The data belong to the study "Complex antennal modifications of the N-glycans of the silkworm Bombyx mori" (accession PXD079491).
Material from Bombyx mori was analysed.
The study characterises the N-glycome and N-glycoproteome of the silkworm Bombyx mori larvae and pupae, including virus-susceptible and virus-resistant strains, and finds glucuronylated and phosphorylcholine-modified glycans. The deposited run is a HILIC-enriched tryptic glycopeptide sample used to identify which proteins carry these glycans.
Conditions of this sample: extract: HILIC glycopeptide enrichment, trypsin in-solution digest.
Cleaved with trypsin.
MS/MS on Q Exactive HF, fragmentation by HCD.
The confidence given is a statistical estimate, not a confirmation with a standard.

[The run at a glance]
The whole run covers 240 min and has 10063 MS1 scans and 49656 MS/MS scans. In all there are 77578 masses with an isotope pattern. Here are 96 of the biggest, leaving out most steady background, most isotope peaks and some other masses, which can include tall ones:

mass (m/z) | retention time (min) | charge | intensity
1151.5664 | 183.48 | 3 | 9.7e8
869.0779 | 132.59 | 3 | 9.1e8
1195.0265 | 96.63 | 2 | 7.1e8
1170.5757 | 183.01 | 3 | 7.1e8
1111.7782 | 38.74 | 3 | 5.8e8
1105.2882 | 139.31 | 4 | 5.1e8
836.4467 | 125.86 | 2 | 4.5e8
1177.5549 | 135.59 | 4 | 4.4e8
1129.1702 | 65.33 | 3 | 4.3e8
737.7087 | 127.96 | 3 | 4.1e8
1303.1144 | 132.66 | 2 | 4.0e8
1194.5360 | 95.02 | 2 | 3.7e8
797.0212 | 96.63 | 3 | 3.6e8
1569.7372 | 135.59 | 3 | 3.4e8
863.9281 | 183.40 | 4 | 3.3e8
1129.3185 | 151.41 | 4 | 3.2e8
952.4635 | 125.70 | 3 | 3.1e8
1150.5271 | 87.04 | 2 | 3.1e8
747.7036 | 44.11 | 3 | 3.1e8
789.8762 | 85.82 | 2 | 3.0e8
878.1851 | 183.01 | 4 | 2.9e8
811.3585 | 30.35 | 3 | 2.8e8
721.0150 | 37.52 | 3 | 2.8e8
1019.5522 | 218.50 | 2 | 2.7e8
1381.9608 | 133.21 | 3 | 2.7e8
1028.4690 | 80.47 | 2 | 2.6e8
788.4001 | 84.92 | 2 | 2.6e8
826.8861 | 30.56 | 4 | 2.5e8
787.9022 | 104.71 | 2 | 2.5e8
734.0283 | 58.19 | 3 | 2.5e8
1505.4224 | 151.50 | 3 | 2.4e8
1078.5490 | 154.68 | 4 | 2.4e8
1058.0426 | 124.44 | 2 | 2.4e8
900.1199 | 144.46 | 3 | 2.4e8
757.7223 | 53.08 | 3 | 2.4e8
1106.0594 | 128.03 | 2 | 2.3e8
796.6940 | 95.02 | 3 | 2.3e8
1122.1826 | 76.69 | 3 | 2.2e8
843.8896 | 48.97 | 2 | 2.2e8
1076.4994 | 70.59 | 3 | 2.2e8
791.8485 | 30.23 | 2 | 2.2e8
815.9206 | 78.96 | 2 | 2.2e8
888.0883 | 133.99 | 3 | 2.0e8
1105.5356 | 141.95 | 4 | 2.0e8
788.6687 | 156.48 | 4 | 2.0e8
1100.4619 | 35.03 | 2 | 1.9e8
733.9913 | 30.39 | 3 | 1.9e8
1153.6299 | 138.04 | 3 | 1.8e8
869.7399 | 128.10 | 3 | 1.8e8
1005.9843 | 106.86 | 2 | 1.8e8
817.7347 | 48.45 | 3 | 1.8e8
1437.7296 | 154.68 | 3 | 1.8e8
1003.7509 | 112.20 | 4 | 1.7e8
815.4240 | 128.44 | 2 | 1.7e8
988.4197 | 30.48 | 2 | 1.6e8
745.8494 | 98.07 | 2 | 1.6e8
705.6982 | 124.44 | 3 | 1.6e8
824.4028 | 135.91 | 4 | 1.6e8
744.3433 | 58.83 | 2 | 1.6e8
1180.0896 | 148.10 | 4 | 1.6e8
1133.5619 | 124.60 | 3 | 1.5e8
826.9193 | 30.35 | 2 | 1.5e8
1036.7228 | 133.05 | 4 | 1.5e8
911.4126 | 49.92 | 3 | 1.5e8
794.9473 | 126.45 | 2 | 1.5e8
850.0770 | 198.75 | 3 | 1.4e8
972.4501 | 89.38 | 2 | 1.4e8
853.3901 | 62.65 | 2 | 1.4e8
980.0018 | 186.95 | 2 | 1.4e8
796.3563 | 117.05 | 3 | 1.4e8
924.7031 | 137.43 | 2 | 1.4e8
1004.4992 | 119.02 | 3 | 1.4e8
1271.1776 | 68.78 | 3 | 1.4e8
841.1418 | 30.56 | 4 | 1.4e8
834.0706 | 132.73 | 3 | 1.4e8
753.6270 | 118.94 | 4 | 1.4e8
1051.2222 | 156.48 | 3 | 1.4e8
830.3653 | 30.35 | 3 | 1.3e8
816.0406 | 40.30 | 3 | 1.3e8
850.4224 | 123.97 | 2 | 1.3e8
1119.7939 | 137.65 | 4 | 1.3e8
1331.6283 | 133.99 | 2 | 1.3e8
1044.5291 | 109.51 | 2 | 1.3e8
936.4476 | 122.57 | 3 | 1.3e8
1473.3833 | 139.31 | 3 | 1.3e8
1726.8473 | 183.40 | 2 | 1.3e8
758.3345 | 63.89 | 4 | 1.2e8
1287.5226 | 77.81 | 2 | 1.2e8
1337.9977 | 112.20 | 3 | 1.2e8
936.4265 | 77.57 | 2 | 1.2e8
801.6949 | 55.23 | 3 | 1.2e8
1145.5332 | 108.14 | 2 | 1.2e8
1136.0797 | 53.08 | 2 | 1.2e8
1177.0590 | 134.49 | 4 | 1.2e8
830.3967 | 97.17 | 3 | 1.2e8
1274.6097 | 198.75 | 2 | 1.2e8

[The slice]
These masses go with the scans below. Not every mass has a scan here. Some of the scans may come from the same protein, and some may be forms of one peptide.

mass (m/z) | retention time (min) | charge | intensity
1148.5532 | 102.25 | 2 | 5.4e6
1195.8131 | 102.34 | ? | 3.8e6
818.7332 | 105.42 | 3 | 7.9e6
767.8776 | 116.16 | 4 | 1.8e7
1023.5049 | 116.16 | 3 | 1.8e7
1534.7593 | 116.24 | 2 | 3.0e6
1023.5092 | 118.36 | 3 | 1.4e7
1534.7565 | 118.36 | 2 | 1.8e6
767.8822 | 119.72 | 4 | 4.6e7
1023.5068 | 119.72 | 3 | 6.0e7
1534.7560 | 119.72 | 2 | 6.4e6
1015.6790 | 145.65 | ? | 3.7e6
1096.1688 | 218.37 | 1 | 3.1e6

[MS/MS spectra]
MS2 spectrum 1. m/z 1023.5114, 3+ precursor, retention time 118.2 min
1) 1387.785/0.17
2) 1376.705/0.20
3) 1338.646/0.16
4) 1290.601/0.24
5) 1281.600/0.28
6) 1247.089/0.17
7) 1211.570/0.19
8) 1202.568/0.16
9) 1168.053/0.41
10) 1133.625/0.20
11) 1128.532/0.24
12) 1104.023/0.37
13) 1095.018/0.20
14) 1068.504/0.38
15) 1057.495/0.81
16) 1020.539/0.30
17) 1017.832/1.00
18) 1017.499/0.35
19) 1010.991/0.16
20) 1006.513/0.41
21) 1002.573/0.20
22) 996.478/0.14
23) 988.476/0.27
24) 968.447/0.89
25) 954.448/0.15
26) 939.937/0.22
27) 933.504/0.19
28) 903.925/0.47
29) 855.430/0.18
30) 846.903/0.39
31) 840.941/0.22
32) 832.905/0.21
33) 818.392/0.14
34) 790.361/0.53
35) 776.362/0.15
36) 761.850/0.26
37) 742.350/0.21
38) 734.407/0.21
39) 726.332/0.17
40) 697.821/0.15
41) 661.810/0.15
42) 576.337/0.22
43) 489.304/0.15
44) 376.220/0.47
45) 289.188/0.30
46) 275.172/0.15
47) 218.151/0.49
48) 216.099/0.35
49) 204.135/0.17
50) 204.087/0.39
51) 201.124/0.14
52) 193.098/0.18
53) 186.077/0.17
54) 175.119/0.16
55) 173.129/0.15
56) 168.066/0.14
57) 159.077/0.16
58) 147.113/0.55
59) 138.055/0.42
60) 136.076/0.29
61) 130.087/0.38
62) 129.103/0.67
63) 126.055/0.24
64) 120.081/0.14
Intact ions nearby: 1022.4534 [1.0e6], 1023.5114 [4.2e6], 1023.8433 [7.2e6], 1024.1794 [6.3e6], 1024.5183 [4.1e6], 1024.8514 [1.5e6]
Best match: RQAEQELSDAH(cam)EQLNELSAQSASLSAAK 0.75
Peaks accounted for: {"y1-H2O": 129.103, "y1-NH3": 130.087, "y1": 147.113, "int SA": 159.077, "y2-NH3": 201.124, "int QS": 216.099, "y2": 218.151, "y3": 289.188, "y4": 376.220, "y5": 489.304, "y6": 576.337, "b11++": 661.810, "b12++": 726.332, "y8": 734.407, "b6": 742.350, "b13++": 790.361, "b14++": 846.903, "b7": 855.430, "b15++": 903.925, "y10": 933.504, "b16++": 968.447, "y19++": 1006.513, "precursor-H2O+++": 1017.499, "precursor-NH3+++": 1017.832, "y11": 1020.539, "b9": 1057.495, "b18++": 1068.504, "b19-H2O++": 1095.018, "b19++": 1104.023, "b10": 1128.532, "y12": 1133.625, "b20++": 1168.053, "b21-H2O++": 1202.568, "b21++": 1211.570, "b22++": 1247.089, "b23-H2O++": 1281.600, "b23++": 1290.601, "y14": 1376.705}

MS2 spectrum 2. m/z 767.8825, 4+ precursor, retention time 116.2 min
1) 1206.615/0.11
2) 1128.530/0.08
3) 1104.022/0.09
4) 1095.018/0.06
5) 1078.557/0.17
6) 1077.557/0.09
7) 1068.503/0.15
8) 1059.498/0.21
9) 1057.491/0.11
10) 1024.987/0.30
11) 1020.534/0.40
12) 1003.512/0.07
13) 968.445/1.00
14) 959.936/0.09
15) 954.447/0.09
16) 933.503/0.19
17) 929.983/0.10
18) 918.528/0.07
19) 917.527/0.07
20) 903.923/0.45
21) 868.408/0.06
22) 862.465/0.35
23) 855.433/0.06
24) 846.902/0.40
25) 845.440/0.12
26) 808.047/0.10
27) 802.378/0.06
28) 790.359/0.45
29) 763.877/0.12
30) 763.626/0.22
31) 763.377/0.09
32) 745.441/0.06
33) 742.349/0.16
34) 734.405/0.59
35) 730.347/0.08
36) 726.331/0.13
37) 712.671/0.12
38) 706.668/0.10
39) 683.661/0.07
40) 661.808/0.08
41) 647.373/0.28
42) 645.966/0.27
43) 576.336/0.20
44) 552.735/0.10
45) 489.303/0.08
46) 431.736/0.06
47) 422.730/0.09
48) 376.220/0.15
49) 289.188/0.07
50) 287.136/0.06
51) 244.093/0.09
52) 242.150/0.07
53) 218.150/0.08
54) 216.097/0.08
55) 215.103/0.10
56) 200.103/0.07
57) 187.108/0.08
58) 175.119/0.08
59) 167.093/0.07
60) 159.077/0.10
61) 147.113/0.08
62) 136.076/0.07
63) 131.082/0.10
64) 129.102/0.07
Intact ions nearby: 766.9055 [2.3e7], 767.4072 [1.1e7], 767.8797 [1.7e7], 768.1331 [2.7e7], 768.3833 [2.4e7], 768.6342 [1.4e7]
Best match: RQAEQELSDAH(cam)EQLNELSAQSASLSAAK 0.90
Peaks accounted for: {"y1-H2O": 129.102, "int SA-CO": 131.082, "y1": 147.113, "int SA": 159.077, "int QA": 200.103, "int QS": 216.097, "y2": 218.150, "int QL": 242.150, "int NE": 244.093, "int SAQ": 287.136, "y3": 289.188, "y4": 376.220, "y9-H2O++": 422.730, "y9++": 431.736, "y5": 489.303, "y6": 576.336, "b16+++": 645.966, "y7": 647.373, "b11++": 661.808, "b17+++": 683.661, "b18+++": 712.671, "b12++": 726.331, "y8": 734.405, "b6": 742.349, "precursor-H2O++++": 763.377, "precursor-NH3++++": 763.626, "precursor-NH3++++ 13C": 763.877, "b13++": 790.359, "b21+++": 808.047, "y9-NH3": 845.440, "b14++": 846.902, "b7": 855.433, "y9": 862.465, "b15++": 903.923, "y10": 933.503, "b16-NH3++": 959.936, "b16++": 968.445, "y11-NH3": 1003.512, "y11": 1020.534, "b17++": 1024.987, "b9": 1057.491, "b18-H2O++": 1059.498, "b18++": 1068.503, "b19-H2O++": 1095.018, "b19++": 1104.022, "b10": 1128.530}

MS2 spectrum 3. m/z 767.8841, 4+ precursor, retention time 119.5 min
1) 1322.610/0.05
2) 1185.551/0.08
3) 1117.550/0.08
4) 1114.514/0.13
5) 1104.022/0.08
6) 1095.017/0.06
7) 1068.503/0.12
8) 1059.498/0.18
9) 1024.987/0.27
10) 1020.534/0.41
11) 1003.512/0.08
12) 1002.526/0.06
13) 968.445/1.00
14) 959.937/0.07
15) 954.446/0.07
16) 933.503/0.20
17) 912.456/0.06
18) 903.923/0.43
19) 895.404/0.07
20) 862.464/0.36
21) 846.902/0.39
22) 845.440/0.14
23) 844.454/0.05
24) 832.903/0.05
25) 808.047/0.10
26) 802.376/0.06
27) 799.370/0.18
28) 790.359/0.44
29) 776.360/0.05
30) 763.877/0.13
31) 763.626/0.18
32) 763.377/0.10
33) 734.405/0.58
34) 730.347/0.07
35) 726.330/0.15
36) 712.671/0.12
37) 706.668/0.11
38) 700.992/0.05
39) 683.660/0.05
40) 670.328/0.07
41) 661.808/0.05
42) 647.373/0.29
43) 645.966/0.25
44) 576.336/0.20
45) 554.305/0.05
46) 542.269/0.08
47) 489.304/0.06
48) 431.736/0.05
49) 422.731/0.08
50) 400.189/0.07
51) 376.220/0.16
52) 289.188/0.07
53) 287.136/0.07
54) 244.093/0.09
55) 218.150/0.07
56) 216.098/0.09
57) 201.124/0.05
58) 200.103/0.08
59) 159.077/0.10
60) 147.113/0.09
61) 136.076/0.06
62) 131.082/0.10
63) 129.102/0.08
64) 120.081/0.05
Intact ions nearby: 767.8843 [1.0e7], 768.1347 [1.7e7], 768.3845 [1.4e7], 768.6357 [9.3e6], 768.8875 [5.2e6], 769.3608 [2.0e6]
Best match: (cam)-RQAEQELSDAHEQLNELSAQSASLSAAK 0.30; RQAE(cam)QELSDAHEQLNELSAQSASLSAAK 0.10
The peaks do not settle the modification site.
Peaks accounted for, taking the likeliest candidate: {"y1-H2O": 129.102, "int SA-CO": 131.082, "y1": 147.113, "int SA": 159.077, "int QA": 200.103, "y2-NH3": 201.124, "int QS": 216.098, "y2": 218.150, "int NE": 244.093, "int SAQ": 287.136, "y3": 289.188, "y4": 376.220, "b6++": 400.189, "y9-H2O++": 422.731, "y9++": 431.736, "y5": 489.304, "b4": 542.269, "y6": 576.336, "b16+++": 645.966, "y7": 647.373, "b11++": 661.808, "b5": 670.328, "b17+++": 683.660, "b18+++": 712.671, "b12++": 726.330, "y8": 734.405, "precursor-H2O++++": 763.377, "precursor-NH3++++": 763.626, "precursor-NH3++++ 13C": 763.877, "b13++": 790.359, "b6": 799.370, "b21+++": 808.047, "y9-H2O": 844.454, "y9-NH3": 845.440, "b14++": 846.902, "y9": 862.464, "b15-NH3++": 895.404, "b15++": 903.923, "b7": 912.456, "y10": 933.503, "b16-NH3++": 959.937, "b16++": 968.445, "y11-H2O": 1002.526, "y11-NH3": 1003.512, "y11": 1020.534, "b17++": 1024.987, "b18-H2O++": 1059.498, "b18++": 1068.503, "b19-H2O++": 1095.017, "b19++": 1104.022, "b9": 1114.514, "b10": 1185.551, "b11": 1322.610}

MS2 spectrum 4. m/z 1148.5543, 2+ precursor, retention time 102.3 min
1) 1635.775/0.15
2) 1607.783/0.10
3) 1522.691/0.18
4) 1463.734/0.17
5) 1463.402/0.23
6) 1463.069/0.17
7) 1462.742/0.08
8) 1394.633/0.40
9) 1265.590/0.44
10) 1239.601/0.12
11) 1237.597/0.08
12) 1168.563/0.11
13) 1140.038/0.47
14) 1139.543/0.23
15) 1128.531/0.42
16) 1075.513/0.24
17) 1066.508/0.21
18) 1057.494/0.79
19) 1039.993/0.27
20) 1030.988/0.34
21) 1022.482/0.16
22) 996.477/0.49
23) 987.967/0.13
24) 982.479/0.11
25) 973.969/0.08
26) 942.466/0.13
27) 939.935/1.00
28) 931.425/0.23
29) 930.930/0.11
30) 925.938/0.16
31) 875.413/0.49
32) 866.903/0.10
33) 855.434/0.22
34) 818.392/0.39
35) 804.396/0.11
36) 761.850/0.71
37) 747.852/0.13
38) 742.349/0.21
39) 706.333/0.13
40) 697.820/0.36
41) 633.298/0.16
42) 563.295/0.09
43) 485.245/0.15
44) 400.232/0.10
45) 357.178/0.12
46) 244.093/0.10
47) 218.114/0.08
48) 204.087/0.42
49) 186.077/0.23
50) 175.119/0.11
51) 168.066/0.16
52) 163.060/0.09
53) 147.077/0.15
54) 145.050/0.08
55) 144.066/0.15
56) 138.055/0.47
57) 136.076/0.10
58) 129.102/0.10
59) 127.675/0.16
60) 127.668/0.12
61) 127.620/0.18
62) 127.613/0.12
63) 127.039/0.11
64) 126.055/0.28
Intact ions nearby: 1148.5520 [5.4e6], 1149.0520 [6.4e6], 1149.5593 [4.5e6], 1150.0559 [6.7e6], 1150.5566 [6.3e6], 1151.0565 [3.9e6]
Relative to scan 2, this peptide measures about 772.41 Da lighter. The peaks in common include that scan's b6, b7, b9 and b10.
Best match: RQAEQELSDAHEQLNELSAQ 0.99
Peaks accounted for: {"y1": 147.077, "y2": 218.114, "int NE": 244.093, "int LNE": 357.178, "b4": 485.245, "b11++": 633.298, "b12++": 697.820, "b6": 742.349, "b13++": 761.850, "b14++": 818.392, "b7": 855.434, "b15-NH3++": 866.903, "b15++": 875.413, "b16-H2O++": 930.930, "b16-NH3++": 931.425, "b16++": 939.935, "b8": 942.466, "b17-NH3++": 987.967, "b17++": 996.477, "b18-H2O++": 1030.988, "b18++": 1039.993, "b9": 1057.494, "b19-H2O++": 1066.508, "b19++": 1075.513, "b10": 1128.531, "precursor-H2O++": 1139.543, "precursor-NH3++": 1140.038, "y10": 1168.563, "a11": 1237.597, "y11": 1239.601, "b11": 1265.590, "b12": 1394.633, "b13": 1522.691, "a14": 1607.783, "b14": 1635.775}

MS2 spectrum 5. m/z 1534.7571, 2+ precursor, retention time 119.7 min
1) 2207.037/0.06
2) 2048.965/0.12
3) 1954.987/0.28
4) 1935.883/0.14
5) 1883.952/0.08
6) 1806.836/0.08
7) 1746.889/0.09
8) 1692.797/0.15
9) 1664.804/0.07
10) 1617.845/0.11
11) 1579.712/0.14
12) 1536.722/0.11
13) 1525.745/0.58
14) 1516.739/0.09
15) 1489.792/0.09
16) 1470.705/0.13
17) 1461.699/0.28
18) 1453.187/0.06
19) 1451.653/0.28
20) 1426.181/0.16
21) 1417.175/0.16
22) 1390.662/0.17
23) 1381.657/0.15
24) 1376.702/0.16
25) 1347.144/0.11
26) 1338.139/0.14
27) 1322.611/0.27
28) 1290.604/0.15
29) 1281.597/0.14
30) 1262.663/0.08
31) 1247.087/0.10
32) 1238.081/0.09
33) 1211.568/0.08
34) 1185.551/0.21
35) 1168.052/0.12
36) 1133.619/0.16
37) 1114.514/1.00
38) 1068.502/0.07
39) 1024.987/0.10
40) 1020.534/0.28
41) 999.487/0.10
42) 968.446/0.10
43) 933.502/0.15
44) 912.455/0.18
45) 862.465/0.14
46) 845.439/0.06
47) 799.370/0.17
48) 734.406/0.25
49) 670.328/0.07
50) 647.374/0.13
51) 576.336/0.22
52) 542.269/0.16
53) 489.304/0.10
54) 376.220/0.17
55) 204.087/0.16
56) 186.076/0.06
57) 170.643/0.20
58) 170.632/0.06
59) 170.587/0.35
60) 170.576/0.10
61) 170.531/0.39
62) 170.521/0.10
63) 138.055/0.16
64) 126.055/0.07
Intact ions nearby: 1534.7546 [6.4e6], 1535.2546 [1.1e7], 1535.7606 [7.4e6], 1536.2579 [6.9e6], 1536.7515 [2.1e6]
Best match: (cam)-RQAEQELSDAHEQLNELSAQSASLSAAK 0.30; RQAE(cam)QELSDAHEQLNELSAQSASLSAAK 0.15
The peaks do not settle the modification site.
Peaks accounted for, taking the likeliest candidate: {"y4": 376.220, "y5": 489.304, "b4": 542.269, "y6": 576.336, "y7": 647.374, "b5": 670.328, "y8": 734.406, "b6": 799.370, "y9-NH3": 845.439, "y9": 862.465, "b7": 912.455, "y10": 933.502, "b16++": 968.446, "b8": 999.487, "y11": 1020.534, "b17++": 1024.987, "b18++": 1068.502, "b9": 1114.514, "y12": 1133.619, "b20++": 1168.052, "b10": 1185.551, "b21++": 1211.568, "b22-H2O++": 1238.081, "b22++": 1247.087, "y13": 1262.663, "b23-H2O++": 1281.597, "b23++": 1290.604, "b11": 1322.611, "b24-H2O++": 1338.139, "b24++": 1347.144, "y14": 1376.702, "b25-H2O++": 1381.657, "b25++": 1390.662, "b26-H2O++": 1417.175, "b26++": 1426.181, "b12": 1451.653, "b27-NH3++": 1453.187, "b27++": 1461.699, "y15": 1489.792, "precursor-H2O++": 1525.745, "b13": 1579.712, "y16": 1617.845, "a14": 1664.804, "b14": 1692.797, "y17": 1746.889, "b15": 1806.836, "y18": 1883.952, "b16": 1935.883, "y19": 1954.987, "b17": 2048.965, "b19": 2207.037}

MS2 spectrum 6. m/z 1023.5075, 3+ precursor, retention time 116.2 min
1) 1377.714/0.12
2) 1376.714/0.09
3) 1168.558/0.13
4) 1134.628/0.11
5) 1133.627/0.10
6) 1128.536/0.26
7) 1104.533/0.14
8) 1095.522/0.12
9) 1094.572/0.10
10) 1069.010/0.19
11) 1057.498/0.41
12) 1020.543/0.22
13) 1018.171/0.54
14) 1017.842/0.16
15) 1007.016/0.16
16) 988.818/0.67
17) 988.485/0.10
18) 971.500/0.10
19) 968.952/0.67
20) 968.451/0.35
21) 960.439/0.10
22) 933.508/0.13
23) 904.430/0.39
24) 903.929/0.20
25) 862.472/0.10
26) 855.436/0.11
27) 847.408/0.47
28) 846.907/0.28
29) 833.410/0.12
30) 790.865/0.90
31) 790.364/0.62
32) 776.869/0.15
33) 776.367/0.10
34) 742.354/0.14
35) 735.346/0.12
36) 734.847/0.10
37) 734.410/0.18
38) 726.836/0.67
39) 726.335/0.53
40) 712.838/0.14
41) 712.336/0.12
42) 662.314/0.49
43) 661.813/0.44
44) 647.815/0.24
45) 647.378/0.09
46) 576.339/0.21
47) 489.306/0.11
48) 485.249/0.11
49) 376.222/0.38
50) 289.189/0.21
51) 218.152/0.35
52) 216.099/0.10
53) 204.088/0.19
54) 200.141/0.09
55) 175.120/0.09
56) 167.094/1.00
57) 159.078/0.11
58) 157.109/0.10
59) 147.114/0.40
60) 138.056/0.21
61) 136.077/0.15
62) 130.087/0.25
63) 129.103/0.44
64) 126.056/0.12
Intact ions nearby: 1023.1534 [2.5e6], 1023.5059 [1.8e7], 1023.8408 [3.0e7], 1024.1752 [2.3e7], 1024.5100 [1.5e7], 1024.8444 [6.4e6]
The same neutral mass as scan 2, in a different charge state and at about the same time. The peaks in common include that scan's y4, y5, y6, y7, y8, y9, y10 and y11.
Best match: RQAEQELSDAH(cam)EQLNELSAQSASLSAAK 0.90
Peaks accounted for: {"y1-H2O": 129.103, "y1-NH3": 130.087, "y1": 147.114, "int SA": 159.078, "y2-H2O": 200.141, "int QS": 216.099, "y2": 218.152, "y3": 289.189, "y4": 376.222, "b4": 485.249, "y5": 489.306, "y6": 576.339, "y7": 647.378, "b11++": 661.813, "b11++ 13C": 662.314, "b12++": 726.335, "b12++ 13C": 726.836, "y8": 734.410, "b6": 742.354, "b13++": 790.364, "b13++ 13C": 790.865, "b14++": 846.907, "b14++ 13C": 847.408, "b7": 855.436, "y9": 862.472, "b15++": 903.929, "b15++ 13C": 904.430, "y10": 933.508, "b16++": 968.451, "b16++ 13C": 968.952, "precursor-NH3+++": 1017.842, "precursor-NH3+++ 13C": 1018.171, "y11": 1020.543, "b9": 1057.498, "b19-NH3++": 1095.522, "b10": 1128.536, "y12": 1133.627, "y12 13C": 1134.628, "y14": 1376.714, "y14 13C": 1377.714}

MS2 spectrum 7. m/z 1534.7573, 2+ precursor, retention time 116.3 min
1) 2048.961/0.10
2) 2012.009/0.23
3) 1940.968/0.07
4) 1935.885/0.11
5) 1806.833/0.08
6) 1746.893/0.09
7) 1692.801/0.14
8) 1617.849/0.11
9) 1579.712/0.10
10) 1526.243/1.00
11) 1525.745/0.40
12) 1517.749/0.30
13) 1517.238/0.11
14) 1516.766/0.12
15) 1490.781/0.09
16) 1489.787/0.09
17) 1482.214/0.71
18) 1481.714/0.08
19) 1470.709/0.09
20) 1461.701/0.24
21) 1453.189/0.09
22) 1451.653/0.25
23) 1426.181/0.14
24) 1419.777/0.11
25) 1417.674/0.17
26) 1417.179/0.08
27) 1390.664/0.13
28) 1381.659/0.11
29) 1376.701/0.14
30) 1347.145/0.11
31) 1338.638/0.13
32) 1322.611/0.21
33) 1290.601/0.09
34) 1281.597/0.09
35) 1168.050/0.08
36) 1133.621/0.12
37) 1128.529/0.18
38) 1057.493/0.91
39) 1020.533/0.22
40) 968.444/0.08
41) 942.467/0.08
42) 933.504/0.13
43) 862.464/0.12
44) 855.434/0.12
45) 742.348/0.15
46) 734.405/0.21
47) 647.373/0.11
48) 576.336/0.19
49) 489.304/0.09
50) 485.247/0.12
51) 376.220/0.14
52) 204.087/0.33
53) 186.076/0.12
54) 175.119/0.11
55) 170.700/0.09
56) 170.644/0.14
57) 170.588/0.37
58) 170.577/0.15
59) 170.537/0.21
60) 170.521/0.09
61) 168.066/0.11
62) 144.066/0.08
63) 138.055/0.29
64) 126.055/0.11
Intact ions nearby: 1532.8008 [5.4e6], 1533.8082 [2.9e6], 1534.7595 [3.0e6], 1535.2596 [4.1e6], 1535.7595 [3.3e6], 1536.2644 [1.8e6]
Same neutral mass as scan 6, in a different charge state and at about the same time. The peaks in common include scan 6's y6, y7, y8, y9, y10, y11, y12 and y14.
Best match: RQAEQELSDAH(cam)EQLNELSAQSASLSAAK 0.90
Peaks accounted for: {"y4": 376.220, "b4": 485.247, "y5": 489.304, "y6": 576.336, "y7": 647.373, "y8": 734.405, "b6": 742.348, "b7": 855.434, "y9": 862.464, "y10": 933.504, "b8": 942.467, "b16++": 968.444, "y11": 1020.533, "b9": 1057.493, "b10": 1128.529, "y12": 1133.621, "b20++": 1168.050, "b23-H2O++": 1281.597, "b23++": 1290.601, "b11": 1322.611, "b24-NH3++": 1338.638, "b24++": 1347.145, "y14": 1376.701, "b25-H2O++": 1381.659, "b25++": 1390.664, "b26-H2O++": 1417.179, "b26-NH3++": 1417.674, "b26++": 1426.181, "b12": 1451.653, "b27-NH3++": 1453.189, "b27++": 1461.701, "y15": 1489.787, "y15 13C": 1490.781, "precursor-H2O++": 1525.745, "precursor-NH3++": 1526.243, "b13": 1579.712, "y16": 1617.849, "b14": 1692.801, "y17": 1746.893, "b15": 1806.833, "b16": 1935.885, "y18": 1940.968, "y19": 2012.009, "b17": 2048.961}

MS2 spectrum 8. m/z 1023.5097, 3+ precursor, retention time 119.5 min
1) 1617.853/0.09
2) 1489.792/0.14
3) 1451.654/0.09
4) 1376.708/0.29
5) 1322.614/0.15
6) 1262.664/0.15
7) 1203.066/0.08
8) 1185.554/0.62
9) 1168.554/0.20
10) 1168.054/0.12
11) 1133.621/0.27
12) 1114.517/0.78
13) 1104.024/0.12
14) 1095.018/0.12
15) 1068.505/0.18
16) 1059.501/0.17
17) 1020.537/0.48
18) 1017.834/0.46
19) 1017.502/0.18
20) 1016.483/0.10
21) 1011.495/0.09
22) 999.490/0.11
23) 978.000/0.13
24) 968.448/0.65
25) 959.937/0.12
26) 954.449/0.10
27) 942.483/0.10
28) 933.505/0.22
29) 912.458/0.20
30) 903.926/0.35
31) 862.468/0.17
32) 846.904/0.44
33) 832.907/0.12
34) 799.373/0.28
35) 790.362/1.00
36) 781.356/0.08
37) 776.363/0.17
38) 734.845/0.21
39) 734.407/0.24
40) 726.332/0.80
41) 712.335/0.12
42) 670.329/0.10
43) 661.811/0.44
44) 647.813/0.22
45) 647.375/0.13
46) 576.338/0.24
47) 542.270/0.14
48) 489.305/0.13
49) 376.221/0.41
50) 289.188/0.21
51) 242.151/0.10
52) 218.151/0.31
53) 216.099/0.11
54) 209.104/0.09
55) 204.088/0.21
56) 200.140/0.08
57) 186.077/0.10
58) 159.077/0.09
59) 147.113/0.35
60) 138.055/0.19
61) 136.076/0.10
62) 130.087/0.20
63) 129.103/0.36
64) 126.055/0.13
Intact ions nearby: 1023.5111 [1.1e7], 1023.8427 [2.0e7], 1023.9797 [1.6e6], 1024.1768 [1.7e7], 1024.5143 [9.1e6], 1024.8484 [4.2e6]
Same neutral mass as scan 2, in a different charge state, but 3 min later. A modification may sit on another residue here, which would move the fragments between the two sites. The peaks in common include that scan's y4, y5, y6, y7, y8, y9, y10 and y11.
Best match: (cam)-RQAEQELSDAHEQLNELSAQSASLSAAK 0.60
Peaks accounted for: {"y1-H2O": 129.103, "y1-NH3": 130.087, "y1": 147.113, "int SA": 159.077, "y2-H2O": 200.140, "int AH": 209.104, "int QS": 216.099, "y2": 218.151, "int QL": 242.151, "y3": 289.188, "y4": 376.221, "y5": 489.305, "b4": 542.270, "y6": 576.338, "y7": 647.375, "b11++": 661.811, "b5": 670.329, "b12++": 726.332, "y8": 734.407, "b6-H2O": 781.356, "b13++": 790.362, "b6": 799.373, "b14++": 846.904, "y9": 862.468, "b15++": 903.926, "b7": 912.458, "y10": 933.505, "y18++": 942.483, "b16-NH3++": 959.937, "b16++": 968.448, "y19++": 978.000, "b8": 999.490, "b17-NH3++": 1016.483, "precursor-H2O+++": 1017.502, "precursor-NH3+++": 1017.834, "y11": 1020.537, "b18-H2O++": 1059.501, "b18++": 1068.505, "b19-H2O++": 1095.018, "b19++": 1104.024, "b9": 1114.517, "y12": 1133.621, "b20++": 1168.054, "b20++ 13C": 1168.554, "b10": 1185.554, "b21-NH3++": 1203.066, "y13": 1262.664, "b11": 1322.614, "y14": 1376.708, "b12": 1451.654, "y15": 1489.792, "y16": 1617.853}

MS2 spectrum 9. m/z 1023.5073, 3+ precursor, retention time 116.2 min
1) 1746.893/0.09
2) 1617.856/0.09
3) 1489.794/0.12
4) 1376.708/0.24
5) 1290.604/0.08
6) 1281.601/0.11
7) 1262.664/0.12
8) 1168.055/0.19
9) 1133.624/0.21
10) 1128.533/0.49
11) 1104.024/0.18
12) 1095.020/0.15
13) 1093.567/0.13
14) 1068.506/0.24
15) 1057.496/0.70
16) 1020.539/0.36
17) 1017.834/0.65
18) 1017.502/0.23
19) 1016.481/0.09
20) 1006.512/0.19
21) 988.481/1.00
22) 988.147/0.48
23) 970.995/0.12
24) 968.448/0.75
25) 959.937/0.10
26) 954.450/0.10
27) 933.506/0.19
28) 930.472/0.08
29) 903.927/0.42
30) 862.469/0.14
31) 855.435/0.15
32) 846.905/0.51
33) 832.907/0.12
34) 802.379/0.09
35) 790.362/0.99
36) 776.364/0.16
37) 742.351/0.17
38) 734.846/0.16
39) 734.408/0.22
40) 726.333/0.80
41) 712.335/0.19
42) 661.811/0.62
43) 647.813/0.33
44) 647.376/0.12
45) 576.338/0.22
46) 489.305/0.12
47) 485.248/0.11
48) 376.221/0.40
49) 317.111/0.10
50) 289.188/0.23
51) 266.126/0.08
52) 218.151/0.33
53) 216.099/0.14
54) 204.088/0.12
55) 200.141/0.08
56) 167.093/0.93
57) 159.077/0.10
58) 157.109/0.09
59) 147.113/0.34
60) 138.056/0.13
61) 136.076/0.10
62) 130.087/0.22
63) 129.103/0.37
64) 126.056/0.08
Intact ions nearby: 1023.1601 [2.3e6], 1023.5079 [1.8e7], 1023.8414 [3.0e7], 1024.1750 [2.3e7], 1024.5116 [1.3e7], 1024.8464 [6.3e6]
Same neutral mass as scan 7, at another charge and at about the same time. Recurring here: that scan's y9, y10, y11, y12, y14, y15, y16 and y17.
Best match: RQAEQELSDAH(cam)EQLNELSAQSASLSAAK 0.90
Peaks accounted for: {"y1-H2O": 129.103, "y1-NH3": 130.087, "y1": 147.113, "int SA": 159.077, "y2-H2O": 200.141, "int QS": 216.099, "y2": 218.151, "int AH(cam)": 266.126, "y3": 289.188, "y4": 376.221, "b4": 485.248, "y5": 489.305, "y6": 576.338, "y7": 647.376, "b11++": 661.811, "b12++": 726.333, "y8": 734.408, "b6": 742.351, "b13++": 790.362, "b14++": 846.905, "b7": 855.435, "y9": 862.469, "b15++": 903.927, "y10": 933.506, "b16-NH3++": 959.937, "b16++": 968.448, "y18++": 970.995, "y19++": 1006.512, "b17-NH3++": 1016.481, "precursor-H2O+++": 1017.502, "precursor-NH3+++": 1017.834, "y11": 1020.539, "b9": 1057.496, "b18++": 1068.506, "b19-H2O++": 1095.020, "b19++": 1104.024, "b10": 1128.533, "y12": 1133.624, "b20++": 1168.055, "y13": 1262.664, "b23-H2O++": 1281.601, "b23++": 1290.604, "y14": 1376.708, "y15": 1489.794, "y16": 1617.856, "y17": 1746.893}

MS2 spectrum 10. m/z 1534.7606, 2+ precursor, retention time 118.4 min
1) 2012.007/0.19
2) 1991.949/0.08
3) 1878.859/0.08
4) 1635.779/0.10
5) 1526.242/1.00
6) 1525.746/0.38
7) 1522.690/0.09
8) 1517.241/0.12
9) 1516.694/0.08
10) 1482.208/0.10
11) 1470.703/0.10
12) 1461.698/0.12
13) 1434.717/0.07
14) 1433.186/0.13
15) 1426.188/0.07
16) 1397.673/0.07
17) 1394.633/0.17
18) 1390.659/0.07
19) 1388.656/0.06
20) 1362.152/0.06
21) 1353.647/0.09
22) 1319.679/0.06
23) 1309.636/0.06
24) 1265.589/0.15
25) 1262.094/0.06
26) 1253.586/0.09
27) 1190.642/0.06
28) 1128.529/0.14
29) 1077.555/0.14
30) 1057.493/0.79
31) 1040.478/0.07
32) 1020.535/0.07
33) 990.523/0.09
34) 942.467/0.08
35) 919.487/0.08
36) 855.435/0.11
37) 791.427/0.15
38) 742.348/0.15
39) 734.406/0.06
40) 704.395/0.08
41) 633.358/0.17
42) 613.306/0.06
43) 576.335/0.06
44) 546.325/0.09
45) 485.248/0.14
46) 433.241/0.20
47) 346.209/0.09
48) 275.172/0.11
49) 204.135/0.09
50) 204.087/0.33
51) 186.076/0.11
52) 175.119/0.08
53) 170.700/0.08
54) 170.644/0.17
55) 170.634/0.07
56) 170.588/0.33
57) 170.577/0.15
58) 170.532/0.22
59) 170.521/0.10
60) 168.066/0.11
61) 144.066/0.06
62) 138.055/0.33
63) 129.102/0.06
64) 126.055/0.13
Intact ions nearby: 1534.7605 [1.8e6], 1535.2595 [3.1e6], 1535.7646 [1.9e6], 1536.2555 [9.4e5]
Best match: no peptide assigned

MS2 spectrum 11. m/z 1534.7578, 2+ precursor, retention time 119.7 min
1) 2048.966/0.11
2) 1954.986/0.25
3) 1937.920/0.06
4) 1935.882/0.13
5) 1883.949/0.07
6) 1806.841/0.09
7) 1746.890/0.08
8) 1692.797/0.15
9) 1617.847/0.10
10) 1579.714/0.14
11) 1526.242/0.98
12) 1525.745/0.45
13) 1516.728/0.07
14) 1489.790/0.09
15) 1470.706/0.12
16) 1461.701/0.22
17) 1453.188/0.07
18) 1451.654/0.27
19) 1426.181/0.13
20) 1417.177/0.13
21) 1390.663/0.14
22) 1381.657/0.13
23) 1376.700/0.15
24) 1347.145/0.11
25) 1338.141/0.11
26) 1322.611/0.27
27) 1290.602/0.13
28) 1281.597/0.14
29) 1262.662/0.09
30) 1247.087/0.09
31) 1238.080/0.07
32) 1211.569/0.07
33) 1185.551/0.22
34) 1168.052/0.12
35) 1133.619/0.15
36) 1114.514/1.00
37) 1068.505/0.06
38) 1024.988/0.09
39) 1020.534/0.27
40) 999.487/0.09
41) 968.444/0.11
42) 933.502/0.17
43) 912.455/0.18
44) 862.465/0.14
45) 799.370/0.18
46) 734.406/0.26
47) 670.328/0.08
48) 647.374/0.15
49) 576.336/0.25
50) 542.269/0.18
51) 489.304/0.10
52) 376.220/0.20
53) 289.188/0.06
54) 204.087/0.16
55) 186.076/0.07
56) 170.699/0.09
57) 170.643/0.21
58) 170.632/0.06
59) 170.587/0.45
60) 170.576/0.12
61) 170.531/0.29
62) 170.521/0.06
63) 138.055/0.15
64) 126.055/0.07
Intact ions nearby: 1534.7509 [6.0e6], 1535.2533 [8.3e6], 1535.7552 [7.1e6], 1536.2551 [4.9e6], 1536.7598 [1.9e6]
Best match: (cam)-RQAEQELSDAHEQLNELSAQSASLSAAK 0.35; RQAE(cam)QELSDAHEQLNELSAQSASLSAAK 0.10
The peaks do not settle the modification site.
Peaks accounted for, taking the likeliest candidate: {"y3": 289.188, "y4": 376.220, "y5": 489.304, "b4": 542.269, "y6": 576.336, "y7": 647.374, "b5": 670.328, "y8": 734.406, "b6": 799.370, "y9": 862.465, "b7": 912.455, "y10": 933.502, "b16++": 968.444, "b8": 999.487, "y11": 1020.534, "b17++": 1024.988, "b18++": 1068.505, "b9": 1114.514, "y12": 1133.619, "b20++": 1168.052, "b10": 1185.551, "b21++": 1211.569, "b22-H2O++": 1238.080, "b22++": 1247.087, "y13": 1262.662, "b23-H2O++": 1281.597, "b23++": 1290.602, "b11": 1322.611, "b24-H2O++": 1338.141, "b24++": 1347.145, "y14": 1376.700, "b25-H2O++": 1381.657, "b25++": 1390.663, "b26-H2O++": 1417.177, "b26++": 1426.181, "b12": 1451.654, "b27-NH3++": 1453.188, "b27++": 1461.701, "y15": 1489.790, "precursor-H2O++": 1525.745, "precursor-NH3++": 1526.242, "b13": 1579.714, "y16": 1617.847, "b14": 1692.797, "y17": 1746.890, "b15": 1806.841, "y18": 1883.949, "b16": 1935.882, "y19": 1954.986, "b17": 2048.966}

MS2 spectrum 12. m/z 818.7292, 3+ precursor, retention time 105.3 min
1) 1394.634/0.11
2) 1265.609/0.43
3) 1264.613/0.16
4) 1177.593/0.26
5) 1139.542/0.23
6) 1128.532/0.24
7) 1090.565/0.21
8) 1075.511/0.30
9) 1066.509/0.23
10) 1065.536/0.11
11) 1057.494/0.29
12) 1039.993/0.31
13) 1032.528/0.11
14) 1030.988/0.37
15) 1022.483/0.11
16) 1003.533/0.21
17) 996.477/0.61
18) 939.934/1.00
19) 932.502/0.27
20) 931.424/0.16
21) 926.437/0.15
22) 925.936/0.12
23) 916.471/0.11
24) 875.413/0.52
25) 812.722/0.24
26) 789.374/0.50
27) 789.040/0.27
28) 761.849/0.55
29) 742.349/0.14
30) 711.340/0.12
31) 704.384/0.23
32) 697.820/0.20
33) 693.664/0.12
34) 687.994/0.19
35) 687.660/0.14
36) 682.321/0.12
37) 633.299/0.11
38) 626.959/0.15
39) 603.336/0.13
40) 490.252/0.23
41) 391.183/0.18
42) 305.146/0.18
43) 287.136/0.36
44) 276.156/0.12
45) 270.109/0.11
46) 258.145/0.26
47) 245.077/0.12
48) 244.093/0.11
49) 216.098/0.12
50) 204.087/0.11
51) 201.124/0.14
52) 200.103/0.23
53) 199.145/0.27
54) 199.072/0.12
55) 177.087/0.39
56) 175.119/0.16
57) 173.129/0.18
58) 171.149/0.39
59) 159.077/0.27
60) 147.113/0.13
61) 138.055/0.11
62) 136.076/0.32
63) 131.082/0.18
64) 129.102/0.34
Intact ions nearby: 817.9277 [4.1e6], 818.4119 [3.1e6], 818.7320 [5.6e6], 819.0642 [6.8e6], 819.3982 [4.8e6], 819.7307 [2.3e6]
Relative to scan 4, this peptide measures about 158.07 Da heavier. Shared peaks include that scan's b12, b12++, b13++, b15++, b16++, b17++, b18++ and b19++. Shifted by that mass: scan 4's y1 to 305.146 (y3 here).
Best match: RQAEQELSDAHEQLNELSAQSA 0.99
Peaks accounted for: {"y2-H2O": 159.077, "int LS-CO": 173.129, "y2": 177.087, "int QA": 200.103, "int LS": 201.124, "int QS": 216.098, "int NE": 244.093, "y3-H2O": 287.136, "y3": 305.146, "b11++": 633.299, "b12++": 697.820, "b6": 742.349, "b13++": 761.849, "precursor-H2O+++": 812.722, "b15++": 875.413, "b16-NH3++": 931.424, "b16++": 939.934, "b17++": 996.477, "b18-H2O++": 1030.988, "b18++": 1039.993, "b9": 1057.494, "b19-H2O++": 1066.509, "b19++": 1075.511, "b10": 1128.532, "b20++": 1139.542, "b12": 1394.634}

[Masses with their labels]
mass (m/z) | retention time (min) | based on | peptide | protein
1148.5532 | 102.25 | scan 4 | RQAEQELSDAHEQLNELSAQ | Myosin heavy chain, muscle (A0A8R2QYX1)
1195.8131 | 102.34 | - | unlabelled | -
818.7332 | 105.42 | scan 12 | RQAEQELSDAHEQLNELSAQSA | Myosin heavy chain, muscle (A0A8R2QYX1)
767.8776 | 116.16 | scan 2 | RQAEQELSDAH(cam)EQLNELSAQSASLSAAK | Myosin heavy chain, muscle (A0A8R2QYX1)
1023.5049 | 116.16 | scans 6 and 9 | RQAEQELSDAH(cam)EQLNELSAQSASLSAAK | Myosin heavy chain, muscle (A0A8R2QYX1)
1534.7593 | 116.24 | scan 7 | RQAEQELSDAH(cam)EQLNELSAQSASLSAAK | Myosin heavy chain, muscle (A0A8R2QYX1)
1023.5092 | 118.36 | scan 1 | RQAEQELSDAH(cam)EQLNELSAQSASLSAAK (uncertain) | Myosin heavy chain, muscle (A0A8R2QYX1), if the peptide is right
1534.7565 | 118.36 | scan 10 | unlabelled | -
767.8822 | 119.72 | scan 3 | (cam)-RQAEQELSDAHEQLNELSAQSASLSAAK (only a guess) | Myosin heavy chain, muscle (A0A8R2QYX1), if the peptide is right
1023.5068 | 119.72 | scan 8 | (cam)-RQAEQELSDAHEQLNELSAQSASLSAAK (uncertain) | Myosin heavy chain, muscle (A0A8R2QYX1), if the peptide is right
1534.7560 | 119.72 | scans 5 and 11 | (cam)-RQAEQELSDAHEQLNELSAQSASLSAAK (only a guess) | Myosin heavy chain, muscle (A0A8R2QYX1), if the peptide is right
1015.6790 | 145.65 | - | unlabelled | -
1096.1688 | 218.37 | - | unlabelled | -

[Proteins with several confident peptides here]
- Scans 2, 4, 6, 7, 9 and 12: 3 peptides of Myosin heavy chain, muscle (A0A8R2QYX1). These scans cover residues 1705-1732 of its 1967 residues. Scans 1, 3, 5, 8 and 11 may belong here too.